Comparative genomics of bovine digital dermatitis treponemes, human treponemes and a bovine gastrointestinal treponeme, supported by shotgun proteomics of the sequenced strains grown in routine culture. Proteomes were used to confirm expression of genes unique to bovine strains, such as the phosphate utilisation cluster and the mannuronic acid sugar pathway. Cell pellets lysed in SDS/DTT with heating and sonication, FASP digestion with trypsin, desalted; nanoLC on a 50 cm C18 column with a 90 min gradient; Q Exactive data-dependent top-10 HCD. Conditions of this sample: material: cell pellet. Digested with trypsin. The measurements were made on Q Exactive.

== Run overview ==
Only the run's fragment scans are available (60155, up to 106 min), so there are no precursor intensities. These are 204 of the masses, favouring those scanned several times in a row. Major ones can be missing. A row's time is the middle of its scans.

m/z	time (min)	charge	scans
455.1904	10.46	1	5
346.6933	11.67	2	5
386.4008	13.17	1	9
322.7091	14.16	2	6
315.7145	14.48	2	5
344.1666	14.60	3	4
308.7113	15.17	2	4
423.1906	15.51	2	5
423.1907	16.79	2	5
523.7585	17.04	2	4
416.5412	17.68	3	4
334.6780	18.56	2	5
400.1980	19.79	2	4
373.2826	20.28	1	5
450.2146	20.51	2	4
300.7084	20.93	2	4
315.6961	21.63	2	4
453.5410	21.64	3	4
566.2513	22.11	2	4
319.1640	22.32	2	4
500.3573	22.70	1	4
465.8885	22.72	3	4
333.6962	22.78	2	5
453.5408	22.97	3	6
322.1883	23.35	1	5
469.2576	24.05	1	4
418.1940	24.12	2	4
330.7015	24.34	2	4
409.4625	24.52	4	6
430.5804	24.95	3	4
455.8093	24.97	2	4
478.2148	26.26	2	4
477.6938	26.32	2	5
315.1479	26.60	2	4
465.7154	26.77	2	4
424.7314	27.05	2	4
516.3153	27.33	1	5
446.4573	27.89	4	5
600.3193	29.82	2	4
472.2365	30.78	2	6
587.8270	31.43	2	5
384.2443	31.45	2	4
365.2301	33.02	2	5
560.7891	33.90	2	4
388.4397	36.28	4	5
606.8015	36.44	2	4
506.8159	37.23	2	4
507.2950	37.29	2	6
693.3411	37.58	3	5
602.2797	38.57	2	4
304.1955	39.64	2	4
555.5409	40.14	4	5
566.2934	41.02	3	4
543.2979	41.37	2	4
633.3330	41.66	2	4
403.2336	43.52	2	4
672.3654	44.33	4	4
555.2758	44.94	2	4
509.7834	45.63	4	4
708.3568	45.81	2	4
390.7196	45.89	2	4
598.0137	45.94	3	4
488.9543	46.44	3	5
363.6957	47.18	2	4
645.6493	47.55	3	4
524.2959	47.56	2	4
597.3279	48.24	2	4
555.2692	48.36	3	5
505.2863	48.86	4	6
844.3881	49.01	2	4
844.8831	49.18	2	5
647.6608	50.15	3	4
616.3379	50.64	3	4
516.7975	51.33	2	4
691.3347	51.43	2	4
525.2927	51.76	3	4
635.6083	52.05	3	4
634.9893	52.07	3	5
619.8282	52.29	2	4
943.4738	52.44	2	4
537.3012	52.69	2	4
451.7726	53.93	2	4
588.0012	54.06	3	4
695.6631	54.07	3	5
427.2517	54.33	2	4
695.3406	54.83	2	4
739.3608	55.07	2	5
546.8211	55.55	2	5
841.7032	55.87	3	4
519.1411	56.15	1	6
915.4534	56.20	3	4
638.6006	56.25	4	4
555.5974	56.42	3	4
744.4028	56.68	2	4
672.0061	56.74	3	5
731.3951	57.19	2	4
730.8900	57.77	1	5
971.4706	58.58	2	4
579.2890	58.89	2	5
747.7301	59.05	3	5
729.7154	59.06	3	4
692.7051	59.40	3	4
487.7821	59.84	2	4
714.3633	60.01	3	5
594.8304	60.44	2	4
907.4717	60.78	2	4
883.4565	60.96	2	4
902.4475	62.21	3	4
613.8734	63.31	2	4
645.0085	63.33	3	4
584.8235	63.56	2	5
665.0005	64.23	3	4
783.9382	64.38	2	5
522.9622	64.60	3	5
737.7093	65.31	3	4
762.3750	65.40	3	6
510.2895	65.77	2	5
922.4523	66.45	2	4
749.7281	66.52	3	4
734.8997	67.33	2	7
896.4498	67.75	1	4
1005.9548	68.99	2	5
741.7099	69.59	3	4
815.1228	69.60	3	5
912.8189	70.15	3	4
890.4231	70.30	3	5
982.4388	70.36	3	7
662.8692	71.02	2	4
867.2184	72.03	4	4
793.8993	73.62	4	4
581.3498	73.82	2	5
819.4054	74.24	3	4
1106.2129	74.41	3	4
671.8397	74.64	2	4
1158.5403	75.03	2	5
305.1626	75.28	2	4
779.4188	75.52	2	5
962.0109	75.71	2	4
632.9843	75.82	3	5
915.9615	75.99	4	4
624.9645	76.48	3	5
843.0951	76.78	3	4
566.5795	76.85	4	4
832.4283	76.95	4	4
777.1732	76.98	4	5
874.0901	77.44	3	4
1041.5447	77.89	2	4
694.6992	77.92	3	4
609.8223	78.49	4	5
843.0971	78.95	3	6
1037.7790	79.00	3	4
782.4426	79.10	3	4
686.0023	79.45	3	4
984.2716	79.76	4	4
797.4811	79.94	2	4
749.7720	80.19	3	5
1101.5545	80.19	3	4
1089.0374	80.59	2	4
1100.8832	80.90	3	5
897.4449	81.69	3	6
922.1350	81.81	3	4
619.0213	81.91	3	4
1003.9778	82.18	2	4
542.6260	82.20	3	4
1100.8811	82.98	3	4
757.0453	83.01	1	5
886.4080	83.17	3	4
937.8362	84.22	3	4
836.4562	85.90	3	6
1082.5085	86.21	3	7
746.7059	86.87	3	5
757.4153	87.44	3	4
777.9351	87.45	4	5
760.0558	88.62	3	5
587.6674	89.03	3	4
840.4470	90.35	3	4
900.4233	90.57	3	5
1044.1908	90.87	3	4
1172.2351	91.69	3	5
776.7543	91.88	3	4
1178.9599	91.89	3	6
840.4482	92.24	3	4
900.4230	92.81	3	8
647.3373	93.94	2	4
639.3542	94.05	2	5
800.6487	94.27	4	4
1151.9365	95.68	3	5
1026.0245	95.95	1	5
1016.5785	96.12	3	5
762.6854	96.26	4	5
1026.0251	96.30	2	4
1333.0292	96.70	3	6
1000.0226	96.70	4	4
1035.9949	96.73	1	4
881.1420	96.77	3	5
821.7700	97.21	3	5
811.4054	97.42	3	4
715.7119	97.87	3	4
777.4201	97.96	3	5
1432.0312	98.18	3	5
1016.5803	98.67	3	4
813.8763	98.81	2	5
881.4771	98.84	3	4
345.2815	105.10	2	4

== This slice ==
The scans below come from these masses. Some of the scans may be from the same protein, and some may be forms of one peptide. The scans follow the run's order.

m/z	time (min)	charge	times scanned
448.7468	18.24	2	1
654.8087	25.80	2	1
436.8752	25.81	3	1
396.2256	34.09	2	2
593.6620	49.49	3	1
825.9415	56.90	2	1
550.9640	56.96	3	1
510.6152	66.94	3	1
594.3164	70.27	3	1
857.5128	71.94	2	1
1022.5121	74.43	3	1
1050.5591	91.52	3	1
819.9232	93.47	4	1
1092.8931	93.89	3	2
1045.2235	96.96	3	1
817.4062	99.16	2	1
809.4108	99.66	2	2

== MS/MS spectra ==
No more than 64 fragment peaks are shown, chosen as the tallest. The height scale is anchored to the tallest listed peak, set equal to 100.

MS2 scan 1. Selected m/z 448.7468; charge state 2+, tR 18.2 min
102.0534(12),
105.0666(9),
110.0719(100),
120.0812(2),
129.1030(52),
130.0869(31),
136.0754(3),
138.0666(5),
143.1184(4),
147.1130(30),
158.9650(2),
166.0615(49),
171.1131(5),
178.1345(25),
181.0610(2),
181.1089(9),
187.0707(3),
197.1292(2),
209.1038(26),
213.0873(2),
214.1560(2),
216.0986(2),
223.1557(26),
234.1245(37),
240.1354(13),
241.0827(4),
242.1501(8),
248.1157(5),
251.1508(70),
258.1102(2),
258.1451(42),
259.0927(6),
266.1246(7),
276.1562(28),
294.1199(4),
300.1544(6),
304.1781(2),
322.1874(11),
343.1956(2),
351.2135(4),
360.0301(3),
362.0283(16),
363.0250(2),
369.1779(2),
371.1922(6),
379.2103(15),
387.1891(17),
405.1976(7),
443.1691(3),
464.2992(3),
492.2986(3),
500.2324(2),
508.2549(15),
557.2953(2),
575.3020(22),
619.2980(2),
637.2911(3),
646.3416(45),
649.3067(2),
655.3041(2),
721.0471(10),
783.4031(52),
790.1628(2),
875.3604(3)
Fragment annotation: y1 = 147.11; y2 = 276.16; y3 = 405.20; y5 = 575.30; y6 = 646.34; y7 = 783.40; b2 = 251.15; b3 = 322.19; b4 = 379.21; b5 = 492.30; y1-H2O = 129.10; y1-NH3 = 130.09; y2-H2O = 258.15; y3-H2O = 387.19; y5-H2O = 557.30; b3-H2O = 304.18; a2 = 223.16; a4 = 351.21; a5 = 464.30; internal-GI-CO = 143.12; internal-GI = 171.11; internal-HA-CO = 181.11; internal-HA = 209.10; internal-EE-H2O = 241.08; internal-AGI = 242.15; internal-EE = 259.09; internal-HAG = 266.12; internal-GIE = 300.15; internal-AGIE = 371.19; imm(H) = 110.07
Candidate peptides:
1. LHAGIEEK: near certain, 99%
From: Aminotransferase class I/II-fold pyridoxal phosphate-dependent enzyme (FUT82_05765, A0AAE6IUN4, Treponema phagedenis)

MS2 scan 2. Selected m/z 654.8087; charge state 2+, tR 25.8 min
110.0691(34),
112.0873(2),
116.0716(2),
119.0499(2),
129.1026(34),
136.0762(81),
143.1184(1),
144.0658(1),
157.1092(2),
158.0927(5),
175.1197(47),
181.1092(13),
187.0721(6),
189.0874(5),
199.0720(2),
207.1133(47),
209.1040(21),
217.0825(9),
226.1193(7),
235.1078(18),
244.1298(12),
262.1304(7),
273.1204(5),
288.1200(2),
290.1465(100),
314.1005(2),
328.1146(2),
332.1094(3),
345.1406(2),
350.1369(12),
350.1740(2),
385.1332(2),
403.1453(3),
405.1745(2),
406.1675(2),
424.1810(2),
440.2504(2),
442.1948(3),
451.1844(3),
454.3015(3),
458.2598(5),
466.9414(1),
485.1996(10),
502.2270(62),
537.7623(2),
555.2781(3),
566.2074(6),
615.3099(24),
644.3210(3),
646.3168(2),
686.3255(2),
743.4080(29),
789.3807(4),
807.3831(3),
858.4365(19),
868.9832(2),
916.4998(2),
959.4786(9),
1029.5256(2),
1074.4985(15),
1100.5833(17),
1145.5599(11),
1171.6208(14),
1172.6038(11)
Fragment annotation: y1 = 175.12; y2 = 290.15; y3 = 405.17; y4 = 502.23; y5 = 615.31; y6 = 743.41; y7 = 858.44; y8 = 959.48; y9 = 1074.50; y9^2+ = 537.76; y10 = 1145.56; b2 = 235.11; b3 = 350.14; b4 = 451.18; b5 = 566.21; b7 = 807.38; y1-H2O = 157.11; y1-NH3 = 158.09; y2-NH3 = 273.12; y4-NH3 = 485.20; b7-H2O = 789.38; a2 = 207.11; internal-AD = 187.07; internal-DT-CO = 189.09; internal-DT-H2O = 199.07; internal-DT = 217.08; internal-DK = 244.13; internal-ADT = 288.12; internal-DTD-H2O = 314.10; internal-PDD = 328.11; internal-DTD = 332.11; internal-ADTD = 403.15; internal-TDKI = 458.26; imm(R-NH3) = 112.09; imm(Y) = 136.08
Candidate peptides:
1. YADTDKIPDDR: near certain, 99%
From: Aminotransferase class I/II-fold pyridoxal phosphate-dependent enzyme (FUT82_05765, A0AAE6IUN4, Treponema phagedenis)

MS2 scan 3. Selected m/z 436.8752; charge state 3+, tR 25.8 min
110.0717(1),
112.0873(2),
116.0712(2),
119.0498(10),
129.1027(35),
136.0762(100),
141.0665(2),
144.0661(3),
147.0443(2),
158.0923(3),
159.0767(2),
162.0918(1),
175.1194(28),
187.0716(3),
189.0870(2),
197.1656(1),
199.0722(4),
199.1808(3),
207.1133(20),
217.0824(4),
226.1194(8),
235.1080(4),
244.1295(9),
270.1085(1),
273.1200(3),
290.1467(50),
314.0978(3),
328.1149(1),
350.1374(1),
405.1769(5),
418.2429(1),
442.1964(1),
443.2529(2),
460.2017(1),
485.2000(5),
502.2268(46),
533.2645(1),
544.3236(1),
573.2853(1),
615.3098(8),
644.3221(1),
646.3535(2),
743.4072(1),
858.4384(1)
Same neutral mass as scan 2, in a different charge state and at about the same time. Shared peaks include that scan's b3, y1, y2, y3, y4, y5, y6 and y7.
Fragment annotation: y1 = 175.12; y2 = 290.15; y3 = 405.18; y4 = 502.23; y5 = 615.31; y6 = 743.41; y7 = 858.44; y10^2+ = 573.29; b2 = 235.11; b3 = 350.14; y1-NH3 = 158.09; y2-NH3 = 273.12; y4-NH3 = 485.20; a2 = 207.11; internal-AD-CO = 159.08; internal-AD = 187.07; internal-DT-CO = 189.09; internal-DT-H2O = 199.07; internal-DT = 217.08; internal-DK = 244.13; internal-PDD = 328.11; internal-DTDK = 460.20; imm(R-NH3) = 112.09; imm(Y) = 136.08
Candidate peptides:
1. YADTDKIPDDR: near certain, 99%
From: Aminotransferase class I/II-fold pyridoxal phosphate-dependent enzyme (FUT82_05765, A0AAE6IUN4, Treponema phagedenis)

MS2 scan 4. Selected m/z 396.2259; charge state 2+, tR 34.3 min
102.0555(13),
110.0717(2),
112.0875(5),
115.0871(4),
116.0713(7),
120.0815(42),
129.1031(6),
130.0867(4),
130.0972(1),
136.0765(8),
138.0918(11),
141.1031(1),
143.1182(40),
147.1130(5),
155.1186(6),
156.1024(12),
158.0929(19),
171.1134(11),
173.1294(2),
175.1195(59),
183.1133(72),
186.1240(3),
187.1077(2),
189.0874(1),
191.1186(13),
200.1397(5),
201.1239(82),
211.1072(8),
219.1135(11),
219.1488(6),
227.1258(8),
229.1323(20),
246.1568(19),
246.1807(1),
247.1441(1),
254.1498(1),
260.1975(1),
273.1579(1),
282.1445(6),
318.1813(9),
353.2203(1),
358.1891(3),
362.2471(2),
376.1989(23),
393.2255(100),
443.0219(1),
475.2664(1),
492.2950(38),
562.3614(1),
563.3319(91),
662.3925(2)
Fragment annotation: y1 = 175.12; y2 = 246.16; y3 = 393.23; y4 = 492.30; y5 = 563.33; y1-NH3 = 158.09; y2-NH3 = 229.13; y3-NH3 = 376.20; y4-NH3 = 475.27; b2-H2O = 211.11; b3-H2O = 282.14; a1 = 102.06; a2 = 201.12; internal-VA-CO = 143.12; internal-VA = 171.11; internal-FA-CO = 191.12; internal-FA = 219.11; internal-VF-CO = 219.15; internal-VF = 247.14; internal-AVF = 318.18; imm(R-NH3) = 112.09; imm(F) = 120.08
Candidate peptides:
1. EVAVFAR: near certain, 99%
From: Aminotransferase class I/II-fold pyridoxal phosphate-dependent enzyme (FUT82_05765, A0AAE6IUN4, Treponema phagedenis)

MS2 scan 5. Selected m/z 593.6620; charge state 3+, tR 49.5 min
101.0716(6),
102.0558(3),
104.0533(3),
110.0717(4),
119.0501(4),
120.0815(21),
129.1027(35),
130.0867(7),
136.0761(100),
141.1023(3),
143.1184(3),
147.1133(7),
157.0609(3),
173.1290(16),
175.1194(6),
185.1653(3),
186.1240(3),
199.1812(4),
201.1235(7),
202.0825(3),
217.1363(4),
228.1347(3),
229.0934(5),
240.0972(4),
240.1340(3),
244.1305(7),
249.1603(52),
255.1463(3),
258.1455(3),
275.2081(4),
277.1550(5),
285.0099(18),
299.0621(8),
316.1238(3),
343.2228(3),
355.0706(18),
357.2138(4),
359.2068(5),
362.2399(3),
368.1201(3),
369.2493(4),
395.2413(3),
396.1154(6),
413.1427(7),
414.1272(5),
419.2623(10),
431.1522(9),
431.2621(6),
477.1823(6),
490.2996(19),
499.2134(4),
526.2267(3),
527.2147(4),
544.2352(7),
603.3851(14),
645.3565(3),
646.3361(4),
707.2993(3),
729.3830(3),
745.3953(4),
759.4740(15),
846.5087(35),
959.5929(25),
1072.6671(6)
Fragment annotation: y1 = 147.11; y2 = 275.21; y3 = 362.24; y4 = 419.26; y5 = 490.30; y6 = 603.39; y8 = 759.47; y9 = 846.51; y10 = 959.59; y11 = 1072.67; b2 = 277.16; b7 = 707.30; y1-H2O = 129.10; y1-NH3 = 130.09; a2 = 249.16; internal-IS-CO = 173.13; internal-IS = 201.12; internal-NS = 202.08; internal-IGG = 228.13; internal-GGN = 229.09; internal-ISG-H2O = 240.13; internal-SGV = 244.13; internal-ISG = 258.15; internal-GGNS = 316.12; internal-ISGV = 357.21; imm(Y) = 136.08
Candidate peptides:
1. YIGGNSDIISGVIAGSKK: near certain, 99%
From: Aminotransferase class I/II-fold pyridoxal phosphate-dependent enzyme (FUT82_05765, A0AAE6IUN4, Treponema phagedenis)

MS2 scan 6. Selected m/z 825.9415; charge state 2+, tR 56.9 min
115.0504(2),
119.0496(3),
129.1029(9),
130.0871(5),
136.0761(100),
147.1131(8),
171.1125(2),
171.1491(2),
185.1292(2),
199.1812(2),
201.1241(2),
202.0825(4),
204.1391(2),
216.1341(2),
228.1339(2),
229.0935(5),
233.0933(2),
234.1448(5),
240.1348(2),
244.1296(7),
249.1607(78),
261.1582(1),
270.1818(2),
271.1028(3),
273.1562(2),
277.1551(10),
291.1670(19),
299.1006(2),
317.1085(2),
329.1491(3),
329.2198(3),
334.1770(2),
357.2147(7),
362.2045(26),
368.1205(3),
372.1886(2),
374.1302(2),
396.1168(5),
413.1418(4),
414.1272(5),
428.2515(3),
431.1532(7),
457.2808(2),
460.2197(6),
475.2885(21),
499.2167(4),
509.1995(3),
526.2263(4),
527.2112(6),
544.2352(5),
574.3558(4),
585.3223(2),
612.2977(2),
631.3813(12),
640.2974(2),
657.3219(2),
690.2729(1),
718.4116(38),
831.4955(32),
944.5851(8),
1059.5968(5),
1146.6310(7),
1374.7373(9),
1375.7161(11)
Relative to scan 5, this peptide measures about 128.10 Da lighter. Shared peaks include that scan's b2 and y1. Shifted by that mass: that scan's y3 to 234.14 (y2 here), y4 to 291.17 (y3 here), y5 to 362.20 (y4 here), y6 to 475.29 (y5 here), y8 to 631.38 (y7 here).
Fragment annotation: y1 = 147.11; y2 = 234.14; y3 = 291.17; y4 = 362.20; y5 = 475.29; y6 = 574.36; y7 = 631.38; y8 = 718.41; y9 = 831.50; y10 = 944.59; y12 = 1146.63; y15 = 1374.74; b2 = 277.16; b3 = 334.18; y1-H2O = 129.10; y1-NH3 = 130.09; y2-H2O = 216.13; y3-H2O = 273.16; y5-H2O = 457.28; b7-NH3 = 690.27; a2 = 249.16; internal-GG = 115.05; internal-IG = 171.11; internal-IA = 185.13; internal-IS = 201.12; internal-NS = 202.08; internal-IGG = 228.13; internal-GGN = 229.09; internal-SGV = 244.13; internal-GVI = 270.18; internal-NSD-H2O = 299.10; internal-NSD = 317.11; internal-ISGV = 357.21; internal-GNSD = 374.13; imm(Y) = 136.08
Candidate peptides:
1. YIGGNSDIISGVIAGSK: near certain, 99%
From: Aminotransferase class I/II-fold pyridoxal phosphate-dependent enzyme (FUT82_05765, A0AAE6IUN4, Treponema phagedenis)

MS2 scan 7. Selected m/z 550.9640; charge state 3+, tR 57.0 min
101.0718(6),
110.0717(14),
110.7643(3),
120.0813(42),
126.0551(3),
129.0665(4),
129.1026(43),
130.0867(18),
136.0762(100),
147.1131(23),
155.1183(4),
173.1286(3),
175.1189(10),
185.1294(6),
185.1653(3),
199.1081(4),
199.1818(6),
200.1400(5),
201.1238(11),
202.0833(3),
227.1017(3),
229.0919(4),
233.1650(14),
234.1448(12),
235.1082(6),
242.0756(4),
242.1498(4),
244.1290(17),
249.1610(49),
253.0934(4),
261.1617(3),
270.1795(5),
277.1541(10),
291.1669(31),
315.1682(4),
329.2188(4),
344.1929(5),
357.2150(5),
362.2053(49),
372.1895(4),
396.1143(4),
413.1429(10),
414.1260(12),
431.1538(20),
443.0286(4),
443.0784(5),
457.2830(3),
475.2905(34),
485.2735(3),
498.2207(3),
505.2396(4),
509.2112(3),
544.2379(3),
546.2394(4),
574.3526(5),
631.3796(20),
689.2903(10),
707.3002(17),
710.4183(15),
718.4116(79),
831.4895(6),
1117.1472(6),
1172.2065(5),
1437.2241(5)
The same neutral mass as scan 6, at another charge and at about the same time. Shared peaks include scan 6's y2, y3, y4, y5, y6, y7, y8 and y9.
Fragment annotation: y1 = 147.11; y2 = 234.14; y3 = 291.17; y4 = 362.21; y5 = 475.29; y6 = 574.35; y7 = 631.38; y8 = 718.41; y9 = 831.49; b2 = 277.15; b5 = 505.24; b7 = 707.30; y1-H2O = 129.10; y1-NH3 = 130.09; y4-H2O = 344.19; y5-H2O = 457.28; b7-H2O = 689.29; a2 = 249.16; internal-AG-CO = 101.07; internal-AG = 129.07; internal-IS-CO = 173.13; internal-IA = 185.13; internal-IS = 201.12; internal-NS = 202.08; internal-GGN = 229.09; internal-IAG = 242.15; internal-SGV = 244.13; internal-GVI = 270.18; internal-ISGV = 357.22; imm(Y) = 136.08
Candidate peptides:
1. YIGGNSDIISGVIAGSK: near certain, 99%
From: Aminotransferase class I/II-fold pyridoxal phosphate-dependent enzyme (FUT82_05765, A0AAE6IUN4, Treponema phagedenis)

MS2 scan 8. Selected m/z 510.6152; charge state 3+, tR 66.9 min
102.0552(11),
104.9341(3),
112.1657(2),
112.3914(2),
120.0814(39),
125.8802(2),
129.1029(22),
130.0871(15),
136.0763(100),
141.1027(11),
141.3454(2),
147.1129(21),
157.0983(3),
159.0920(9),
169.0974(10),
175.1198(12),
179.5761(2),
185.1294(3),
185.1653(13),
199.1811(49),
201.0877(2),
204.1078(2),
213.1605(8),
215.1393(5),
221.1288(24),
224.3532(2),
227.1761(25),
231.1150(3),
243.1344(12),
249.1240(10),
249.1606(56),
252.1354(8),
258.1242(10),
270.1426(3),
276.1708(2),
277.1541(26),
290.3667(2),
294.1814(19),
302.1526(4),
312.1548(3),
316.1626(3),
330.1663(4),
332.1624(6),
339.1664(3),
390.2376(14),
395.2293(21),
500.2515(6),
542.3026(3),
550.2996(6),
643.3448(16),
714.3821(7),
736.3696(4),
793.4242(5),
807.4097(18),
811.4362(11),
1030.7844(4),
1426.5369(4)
Fragment annotation: y1 = 147.11; y2 = 294.18; y3 = 395.23; y4 = 542.30; y5 = 643.34; y6 = 714.38; y7 = 811.44; b2 = 227.18; b3 = 390.24; y1-H2O = 129.10; y1-NH3 = 130.09; y2-H2O = 276.17; y2-NH3 = 277.15; y7-H2O = 793.42; a2 = 199.18; internal-PA-CO = 141.10; internal-PA = 169.10; internal-LE-CO = 215.14; internal-TF-CO = 221.13; internal-TF-H2O = 231.12; internal-LE = 243.13; internal-TF = 249.12; internal-PAT-H2O = 252.14; internal-PAT = 270.14; internal-LES-H2O = 312.15; internal-LES = 330.17; imm(E) = 102.06; imm(F) = 120.08; imm(Y) = 136.08
Candidate peptides:
1. LIYLESPATFTFK: near certain, 99%
From: Aminotransferase class I/II-fold pyridoxal phosphate-dependent enzyme (FUT82_05765, A0AAE6IUN4, Treponema phagedenis)

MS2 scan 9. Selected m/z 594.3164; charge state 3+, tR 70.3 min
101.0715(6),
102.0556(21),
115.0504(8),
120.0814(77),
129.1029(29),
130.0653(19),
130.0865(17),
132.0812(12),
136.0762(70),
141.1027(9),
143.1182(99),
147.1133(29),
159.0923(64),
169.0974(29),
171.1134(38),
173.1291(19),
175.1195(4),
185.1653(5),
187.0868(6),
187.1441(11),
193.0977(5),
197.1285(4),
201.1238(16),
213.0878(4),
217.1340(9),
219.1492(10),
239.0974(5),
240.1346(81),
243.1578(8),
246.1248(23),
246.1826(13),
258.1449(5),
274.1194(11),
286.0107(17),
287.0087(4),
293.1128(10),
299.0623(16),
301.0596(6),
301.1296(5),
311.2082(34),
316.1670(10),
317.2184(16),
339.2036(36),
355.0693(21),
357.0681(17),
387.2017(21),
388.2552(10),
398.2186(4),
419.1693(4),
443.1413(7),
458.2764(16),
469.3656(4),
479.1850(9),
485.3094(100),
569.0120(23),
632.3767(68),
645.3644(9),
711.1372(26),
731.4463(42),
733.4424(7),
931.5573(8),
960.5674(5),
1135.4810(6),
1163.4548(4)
Fragment annotation: y1 = 147.11; y2 = 246.18; y3 = 317.22; y4 = 388.26; y5 = 485.31; y5^2+ = 243.16; y6 = 632.38; y7 = 731.45; y9 = 931.56; b2 = 171.11; b3 = 258.14; y1-H2O = 129.10; y1-NH3 = 130.09; b3-H2O = 240.13; a2 = 143.12; internal-GG = 115.05; internal-PA-CO = 141.10; internal-PA = 169.10; internal-SL-CO = 173.13; internal-SL = 201.12; internal-SW-CO = 246.12; internal-SW = 274.12; internal-YE = 293.11; internal-WGG = 301.13; internal-FPA = 316.17; internal-PAAV = 339.20; internal-FPAA = 387.20; imm(E) = 102.06; imm(F) = 120.08; imm(Y) = 136.08; imm(W) = 159.09
Candidate peptides:
1. AVSWGGYESLVFPAAVK: near certain, 99%
From: Aminotransferase class I/II-fold pyridoxal phosphate-dependent enzyme (FUT82_05765, A0AAE6IUN4, Treponema phagedenis)

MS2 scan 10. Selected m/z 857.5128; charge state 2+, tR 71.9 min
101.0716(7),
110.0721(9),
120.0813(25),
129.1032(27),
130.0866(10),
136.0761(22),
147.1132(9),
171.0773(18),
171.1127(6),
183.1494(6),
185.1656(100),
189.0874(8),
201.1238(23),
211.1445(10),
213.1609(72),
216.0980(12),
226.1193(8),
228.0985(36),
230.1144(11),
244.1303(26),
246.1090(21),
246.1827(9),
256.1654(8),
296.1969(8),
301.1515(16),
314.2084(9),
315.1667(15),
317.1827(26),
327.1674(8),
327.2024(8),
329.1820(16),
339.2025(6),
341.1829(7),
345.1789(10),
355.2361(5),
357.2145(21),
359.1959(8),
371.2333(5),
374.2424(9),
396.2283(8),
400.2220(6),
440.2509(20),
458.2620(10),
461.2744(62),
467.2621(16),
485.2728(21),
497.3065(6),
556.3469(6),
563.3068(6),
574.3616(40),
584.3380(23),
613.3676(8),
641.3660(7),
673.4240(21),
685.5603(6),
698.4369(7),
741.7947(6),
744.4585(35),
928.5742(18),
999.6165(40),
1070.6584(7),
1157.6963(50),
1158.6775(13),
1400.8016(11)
Fragment annotation: y1 = 147.11; y2 = 246.18; y3 = 374.24; y4 = 461.27; y5 = 574.36; y6 = 673.42; y7 = 744.46; y9 = 928.57; y10 = 999.62; y11 = 1070.66; y12 = 1157.70; y15 = 1400.80; b2 = 213.16; b3 = 314.21; b5 = 458.26; y1-H2O = 129.10; y1-NH3 = 130.09; y3-NH3 = 357.21; y5-H2O = 556.35; b3-H2O = 296.20; b5-H2O = 440.25; a2 = 185.17; internal-TS-H2O = 171.08; internal-AV = 171.11; internal-TS = 189.09; internal-VT = 201.12; internal-SQ = 216.10; internal-SGV-H2O = 226.12; internal-TSG-H2O = 228.10; internal-SAA = 230.11; internal-SGV = 244.13; internal-TSG = 246.11; internal-AAL = 256.17; internal-SAAA = 301.15; internal-SQV = 315.17; internal-AAAL = 327.20; internal-LSQ = 329.18; internal-VTSG = 345.18; internal-ALAV = 355.24; imm(Q) = 101.07
Candidate peptides:
1. LVTSGVSAAALAVLSQVK: near certain, 99%
From: Aminotransferase class I/II-fold pyridoxal phosphate-dependent enzyme (FUT82_05765, A0AAE6IUN4, Treponema phagedenis)

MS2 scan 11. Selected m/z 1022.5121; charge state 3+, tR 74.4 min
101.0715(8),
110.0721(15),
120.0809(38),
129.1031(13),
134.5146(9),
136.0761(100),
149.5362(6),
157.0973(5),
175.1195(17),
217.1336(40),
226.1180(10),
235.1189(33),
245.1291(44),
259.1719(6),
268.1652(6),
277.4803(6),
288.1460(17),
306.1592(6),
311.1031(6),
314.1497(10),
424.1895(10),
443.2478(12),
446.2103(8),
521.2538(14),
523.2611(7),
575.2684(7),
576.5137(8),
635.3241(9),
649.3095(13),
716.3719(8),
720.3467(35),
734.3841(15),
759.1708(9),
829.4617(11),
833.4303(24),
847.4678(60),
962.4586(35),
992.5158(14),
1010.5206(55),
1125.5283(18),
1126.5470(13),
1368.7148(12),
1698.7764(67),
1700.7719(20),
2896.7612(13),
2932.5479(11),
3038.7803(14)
Fragment annotation: y1 = 175.12; y4 = 521.25; y5 = 649.31; y6 = 720.35; y7 = 833.43; y8 = 962.46; y9 = 1125.53; y14 = 1698.78; b2 = 235.12; b3 = 306.16; b6 = 635.32; b7 = 734.38; b8 = 847.47; b9 = 1010.52; b3-H2O = 288.15; b7-H2O = 716.37; b8-H2O = 829.46; b9-H2O = 992.52; internal-PF-CO = 217.13; internal-PF = 245.13; internal-PAV = 268.17; internal-ETVL = 443.25; imm(Q) = 101.07; imm(H) = 110.07; imm(F) = 120.08; imm(Y) = 136.08
Candidate peptides:
1. HPAVETVLYPFLPSFNQYELAQSQMR: near certain, 99%
From: Aminotransferase class I/II-fold pyridoxal phosphate-dependent enzyme (FUT82_05765, A0AAE6IUN4, Treponema phagedenis)

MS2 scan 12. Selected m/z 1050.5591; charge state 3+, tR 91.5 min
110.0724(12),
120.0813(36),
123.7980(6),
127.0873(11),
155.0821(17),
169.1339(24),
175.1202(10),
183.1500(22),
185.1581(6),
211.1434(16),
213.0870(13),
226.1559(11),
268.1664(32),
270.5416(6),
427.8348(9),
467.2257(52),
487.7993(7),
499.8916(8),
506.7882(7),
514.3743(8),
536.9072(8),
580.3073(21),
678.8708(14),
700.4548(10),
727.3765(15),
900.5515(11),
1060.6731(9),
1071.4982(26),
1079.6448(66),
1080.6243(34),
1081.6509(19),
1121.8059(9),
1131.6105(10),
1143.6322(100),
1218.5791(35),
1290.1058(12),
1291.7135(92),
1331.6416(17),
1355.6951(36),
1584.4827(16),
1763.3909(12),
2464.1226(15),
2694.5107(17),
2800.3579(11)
Fragment annotation: y1 = 175.12; y4 = 514.37; y5 = 700.45; y9 = 1143.63; y11 = 1355.70; b4 = 467.23; b5 = 580.31; b6 = 727.38; b9 = 1071.50; b10 = 1218.58; b11 = 1331.64; y11-CH4SO = 1291.71; internal-GP-CO = 127.09; internal-GP = 155.08; internal-LP-CO = 183.15; internal-LP = 211.14; internal-PD = 213.09; internal-PLG = 268.17; imm(H) = 110.07; imm(F) = 120.08
Candidate peptides:
1. DITHIFNTEFLPLGPVPDPM(ox)QAWLILR: very likely, 90%
From: Aminotransferase class I/II-fold pyridoxal phosphate-dependent enzyme (FUT82_05765, A0AAE6IUN4, Treponema phagedenis)

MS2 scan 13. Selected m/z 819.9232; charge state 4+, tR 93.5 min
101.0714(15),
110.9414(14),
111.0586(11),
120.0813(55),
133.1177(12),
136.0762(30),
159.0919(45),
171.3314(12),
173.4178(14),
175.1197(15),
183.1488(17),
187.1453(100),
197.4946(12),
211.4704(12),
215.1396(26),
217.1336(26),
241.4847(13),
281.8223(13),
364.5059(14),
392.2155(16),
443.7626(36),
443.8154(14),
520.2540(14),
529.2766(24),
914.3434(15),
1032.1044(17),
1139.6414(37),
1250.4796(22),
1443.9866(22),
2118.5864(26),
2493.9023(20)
Fragment annotation: y4 = 392.22; y5 = 529.28; y11 = 1139.64; b2 = 215.14; a2 = 187.15; internal-PFFQ = 520.25; imm(Q) = 101.07; imm(F) = 120.08; imm(Y) = 136.08; imm(W) = 159.09
Candidate peptides:
1. TIIDNTWATPFFQNPIDYGIDIVIHSASK: toss-up, 60%
2. something unlisted: toss-up, 40%
From: Aminotransferase class I/II-fold pyridoxal phosphate-dependent enzyme (FUT82_05765, A0AAE6IUN4, Treponema phagedenis), if the peptide is right

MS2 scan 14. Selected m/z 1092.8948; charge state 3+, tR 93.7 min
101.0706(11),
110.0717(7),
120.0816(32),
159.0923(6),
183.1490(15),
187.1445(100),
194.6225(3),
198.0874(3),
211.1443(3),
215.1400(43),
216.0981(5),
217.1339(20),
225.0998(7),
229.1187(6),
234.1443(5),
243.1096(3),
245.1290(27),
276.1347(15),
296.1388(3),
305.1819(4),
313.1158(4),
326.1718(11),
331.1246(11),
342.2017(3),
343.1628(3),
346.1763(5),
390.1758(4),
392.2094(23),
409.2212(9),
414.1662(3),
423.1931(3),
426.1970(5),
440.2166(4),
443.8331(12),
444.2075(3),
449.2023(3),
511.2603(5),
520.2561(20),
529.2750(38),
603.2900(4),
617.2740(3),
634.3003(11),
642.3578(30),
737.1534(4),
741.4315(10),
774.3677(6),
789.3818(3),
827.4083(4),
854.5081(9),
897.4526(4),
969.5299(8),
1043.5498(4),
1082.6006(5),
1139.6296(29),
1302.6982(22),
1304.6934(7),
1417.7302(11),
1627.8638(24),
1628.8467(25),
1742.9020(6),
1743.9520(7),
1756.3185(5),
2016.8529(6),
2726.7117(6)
Fragment annotation: y2 = 234.14; y3 = 305.18; y4 = 392.21; y5 = 529.28; y6 = 642.36; y7 = 741.43; y8 = 854.51; y9 = 969.53; y10 = 1082.60; y11 = 1139.63; y12 = 1302.70; y13 = 1417.73; y15 = 1627.86; b2 = 215.14; y5-H2O = 511.26; b7-NH3 = 827.41; b8-H2O = 897.45; a2 = 187.14; internal-PI-CO = 183.15; internal-NT-H2O = 198.09; internal-PI = 211.14; internal-NT = 216.10; internal-PF-CO = 217.13; internal-HS = 225.10; internal-ID = 229.12; internal-QN = 243.11; internal-PF = 245.13; internal-FQ = 276.13; internal-DNT-H2O = 313.12; internal-PID = 326.17; internal-DNT = 331.12; internal-IID = 342.20; internal-IDN = 343.16; internal-TPF = 346.18; internal-FQN = 390.18; internal-IHSA = 409.22; internal-NPID = 440.22; internal-IDNT = 444.21; internal-IDYG = 449.20; internal-PFFQ = 520.26; internal-PFFQN = 634.30; imm(Q) = 101.07; imm(H) = 110.07; imm(F) = 120.08; imm(W) = 159.09
Candidate peptides:
1. TIIDNTWATPFFQNPIDYGIDIVIHSASK: near certain, 99%
From: Aminotransferase class I/II-fold pyridoxal phosphate-dependent enzyme (FUT82_05765, A0AAE6IUN4, Treponema phagedenis)

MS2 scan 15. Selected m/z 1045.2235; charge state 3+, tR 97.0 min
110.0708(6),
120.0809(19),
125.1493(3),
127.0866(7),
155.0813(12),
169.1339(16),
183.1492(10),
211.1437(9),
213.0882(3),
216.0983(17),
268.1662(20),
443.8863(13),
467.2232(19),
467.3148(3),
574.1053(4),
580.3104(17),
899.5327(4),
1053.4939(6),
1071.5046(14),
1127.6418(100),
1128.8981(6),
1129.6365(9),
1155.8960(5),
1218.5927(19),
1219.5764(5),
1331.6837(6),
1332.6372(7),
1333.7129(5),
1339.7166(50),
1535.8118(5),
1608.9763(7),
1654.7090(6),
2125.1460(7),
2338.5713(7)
Relative to scan 12, the neutral mass is about 16.01 Da lighter. Shared peaks include that scan's b4, b5, b9 and b10. Moved by the same mass: that scan's y9 to 1127.64, y11 to 1339.72.
Fragment annotation: y7 = 899.53; y9 = 1127.64; y11 = 1339.72; y13 = 1535.81; b4 = 467.22; b5 = 580.31; b9 = 1071.50; b10 = 1218.59; b11 = 1331.68; b9-H2O = 1053.49; internal-GP-CO = 127.09; internal-GP = 155.08; internal-LP-CO = 183.15; internal-LP = 211.14; internal-PD = 213.09; internal-NT = 216.10; internal-PLG = 268.17; imm(H) = 110.07; imm(F) = 120.08
Candidate peptides:
1. DITHIFNTEFLPLGPVPDPMQAWLILR: very likely, 90%
From: Aminotransferase class I/II-fold pyridoxal phosphate-dependent enzyme (FUT82_05765, A0AAE6IUN4, Treponema phagedenis)

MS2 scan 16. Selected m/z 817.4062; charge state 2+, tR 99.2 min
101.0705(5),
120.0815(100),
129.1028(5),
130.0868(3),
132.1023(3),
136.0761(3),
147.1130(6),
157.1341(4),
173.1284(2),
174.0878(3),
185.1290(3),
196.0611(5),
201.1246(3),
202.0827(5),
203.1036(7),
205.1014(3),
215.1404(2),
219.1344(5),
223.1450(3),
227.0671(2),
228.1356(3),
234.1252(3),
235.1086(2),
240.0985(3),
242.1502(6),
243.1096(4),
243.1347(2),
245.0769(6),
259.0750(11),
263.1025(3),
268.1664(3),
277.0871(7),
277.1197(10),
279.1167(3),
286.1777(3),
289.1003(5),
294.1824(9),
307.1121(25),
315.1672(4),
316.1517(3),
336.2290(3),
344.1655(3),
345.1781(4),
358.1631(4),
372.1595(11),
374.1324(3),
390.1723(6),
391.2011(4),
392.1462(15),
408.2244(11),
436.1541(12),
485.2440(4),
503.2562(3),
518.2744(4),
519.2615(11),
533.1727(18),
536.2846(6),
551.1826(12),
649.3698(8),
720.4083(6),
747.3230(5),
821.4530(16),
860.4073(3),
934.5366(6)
Fragment annotation: y1 = 132.10; y2 = 219.13; b2 = 277.09; b3 = 390.17; b4 = 503.26; b6 = 747.32; b7 = 860.41; y2-H2O = 201.12; y3-H2O = 315.17; y3-NH3 = 316.15; b2-H2O = 259.08; b3-H2O = 372.16; b4-H2O = 485.24; imm(Q) = 101.07
Candidate peptides:
1. EM(ox)LLEDLEQALNSL: very likely, 90%
From: Aminotransferase class I/II-fold pyridoxal phosphate-dependent enzyme (FUT82_05765, A0AAE6IUN4, Treponema phagedenis)

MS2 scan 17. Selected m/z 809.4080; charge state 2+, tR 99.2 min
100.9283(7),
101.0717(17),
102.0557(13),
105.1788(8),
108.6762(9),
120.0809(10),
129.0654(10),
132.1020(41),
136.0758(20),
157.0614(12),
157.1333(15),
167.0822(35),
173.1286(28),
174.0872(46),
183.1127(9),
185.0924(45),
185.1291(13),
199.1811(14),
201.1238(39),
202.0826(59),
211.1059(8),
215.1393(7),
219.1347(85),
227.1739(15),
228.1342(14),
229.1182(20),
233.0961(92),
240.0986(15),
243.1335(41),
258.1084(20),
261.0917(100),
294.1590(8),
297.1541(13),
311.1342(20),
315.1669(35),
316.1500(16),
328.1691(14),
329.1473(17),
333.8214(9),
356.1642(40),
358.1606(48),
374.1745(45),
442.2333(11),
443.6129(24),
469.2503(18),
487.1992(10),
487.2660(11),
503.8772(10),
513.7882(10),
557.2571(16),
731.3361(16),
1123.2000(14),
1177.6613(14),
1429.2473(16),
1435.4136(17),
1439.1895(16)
Against scan 16, the neutral mass is about 16.00 Da lighter. Shared peaks include scan 16's y1 and y2. Moved by the same mass: scan 16's b2 to 261.09, b3 to 374.17, b4 to 487.27, b6 to 731.34.
Fragment annotation: y1 = 132.10; y2 = 219.13; b2 = 261.09; b3 = 374.17; b4 = 487.27; b6 = 731.34; y2-H2O = 201.12; y3-H2O = 315.17; y3-NH3 = 316.15; b3-H2O = 356.16; b4-H2O = 469.25; a1 = 102.06; a2 = 233.10; internal-AL-CO = 157.13; internal-NS-CO = 174.09; internal-AL = 185.13; internal-NS = 202.08; internal-LE-CO = 215.14; internal-LN = 228.13; internal-DL = 229.12; internal-EQ-H2O = 240.10; internal-LE = 243.13; internal-EQ = 258.11; internal-EQA-H2O = 311.13; internal-EQA = 329.15; internal-LED = 358.16; internal-LEQA = 442.23; imm(Q) = 101.07
Candidate peptides:
1. EMLLEDLEQALNSL: very likely, 90%
From: Aminotransferase class I/II-fold pyridoxal phosphate-dependent enzyme (FUT82_05765, A0AAE6IUN4, Treponema phagedenis)

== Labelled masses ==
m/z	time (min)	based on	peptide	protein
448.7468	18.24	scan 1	LHAGIEEK	Aminotransferase class I/II-fold pyridoxal phosphate-dependent enzyme (A0AAE6IUN4)
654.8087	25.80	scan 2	YADTDKIPDDR	Aminotransferase class I/II-fold pyridoxal phosphate-dependent enzyme (A0AAE6IUN4)
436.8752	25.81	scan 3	YADTDKIPDDR	Aminotransferase class I/II-fold pyridoxal phosphate-dependent enzyme (A0AAE6IUN4)
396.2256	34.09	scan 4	EVAVFAR	Aminotransferase class I/II-fold pyridoxal phosphate-dependent enzyme (A0AAE6IUN4)
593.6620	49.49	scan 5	YIGGNSDIISGVIAGSKK	Aminotransferase class I/II-fold pyridoxal phosphate-dependent enzyme (A0AAE6IUN4)
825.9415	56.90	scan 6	YIGGNSDIISGVIAGSK	Aminotransferase class I/II-fold pyridoxal phosphate-dependent enzyme (A0AAE6IUN4)
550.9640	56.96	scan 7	YIGGNSDIISGVIAGSK	Aminotransferase class I/II-fold pyridoxal phosphate-dependent enzyme (A0AAE6IUN4)
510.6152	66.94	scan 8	LIYLESPATFTFK	Aminotransferase class I/II-fold pyridoxal phosphate-dependent enzyme (A0AAE6IUN4)
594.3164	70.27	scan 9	AVSWGGYESLVFPAAVK	Aminotransferase class I/II-fold pyridoxal phosphate-dependent enzyme (A0AAE6IUN4)
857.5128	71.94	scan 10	LVTSGVSAAALAVLSQVK	Aminotransferase class I/II-fold pyridoxal phosphate-dependent enzyme (A0AAE6IUN4)
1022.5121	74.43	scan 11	HPAVETVLYPFLPSFNQYELAQSQMR	Aminotransferase class I/II-fold pyridoxal phosphate-dependent enzyme (A0AAE6IUN4)
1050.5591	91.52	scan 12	DITHIFNTEFLPLGPVPDPM(ox)QAWLILR	Aminotransferase class I/II-fold pyridoxal phosphate-dependent enzyme (A0AAE6IUN4)
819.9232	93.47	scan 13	TIIDNTWATPFFQNPIDYGIDIVIHSASK (uncertain)	Aminotransferase class I/II-fold pyridoxal phosphate-dependent enzyme (A0AAE6IUN4), if the peptide is right
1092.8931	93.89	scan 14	TIIDNTWATPFFQNPIDYGIDIVIHSASK	Aminotransferase class I/II-fold pyridoxal phosphate-dependent enzyme (A0AAE6IUN4)
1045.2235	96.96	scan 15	DITHIFNTEFLPLGPVPDPMQAWLILR	Aminotransferase class I/II-fold pyridoxal phosphate-dependent enzyme (A0AAE6IUN4)
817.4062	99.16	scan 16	EM(ox)LLEDLEQALNSL	Aminotransferase class I/II-fold pyridoxal phosphate-dependent enzyme (A0AAE6IUN4)
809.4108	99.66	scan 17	EMLLEDLEQALNSL	Aminotransferase class I/II-fold pyridoxal phosphate-dependent enzyme (A0AAE6IUN4)

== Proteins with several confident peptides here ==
- Scans 1, 2, 3, 4, 5, 6, 7, 8, 9, 10, 11, 12, 14, 15, 16 and 17: 12 peptides of Aminotransferase class I/II-fold pyridoxal phosphate-dependent enzyme (FUT82_05765, A0AAE6IUN4, Treponema phagedenis). These scans cover residues 85-102, 153-165, 171-177, 183-256, 282-307, 338-365 and 371-392 of its 392 residues. Scan 13 may belong here too.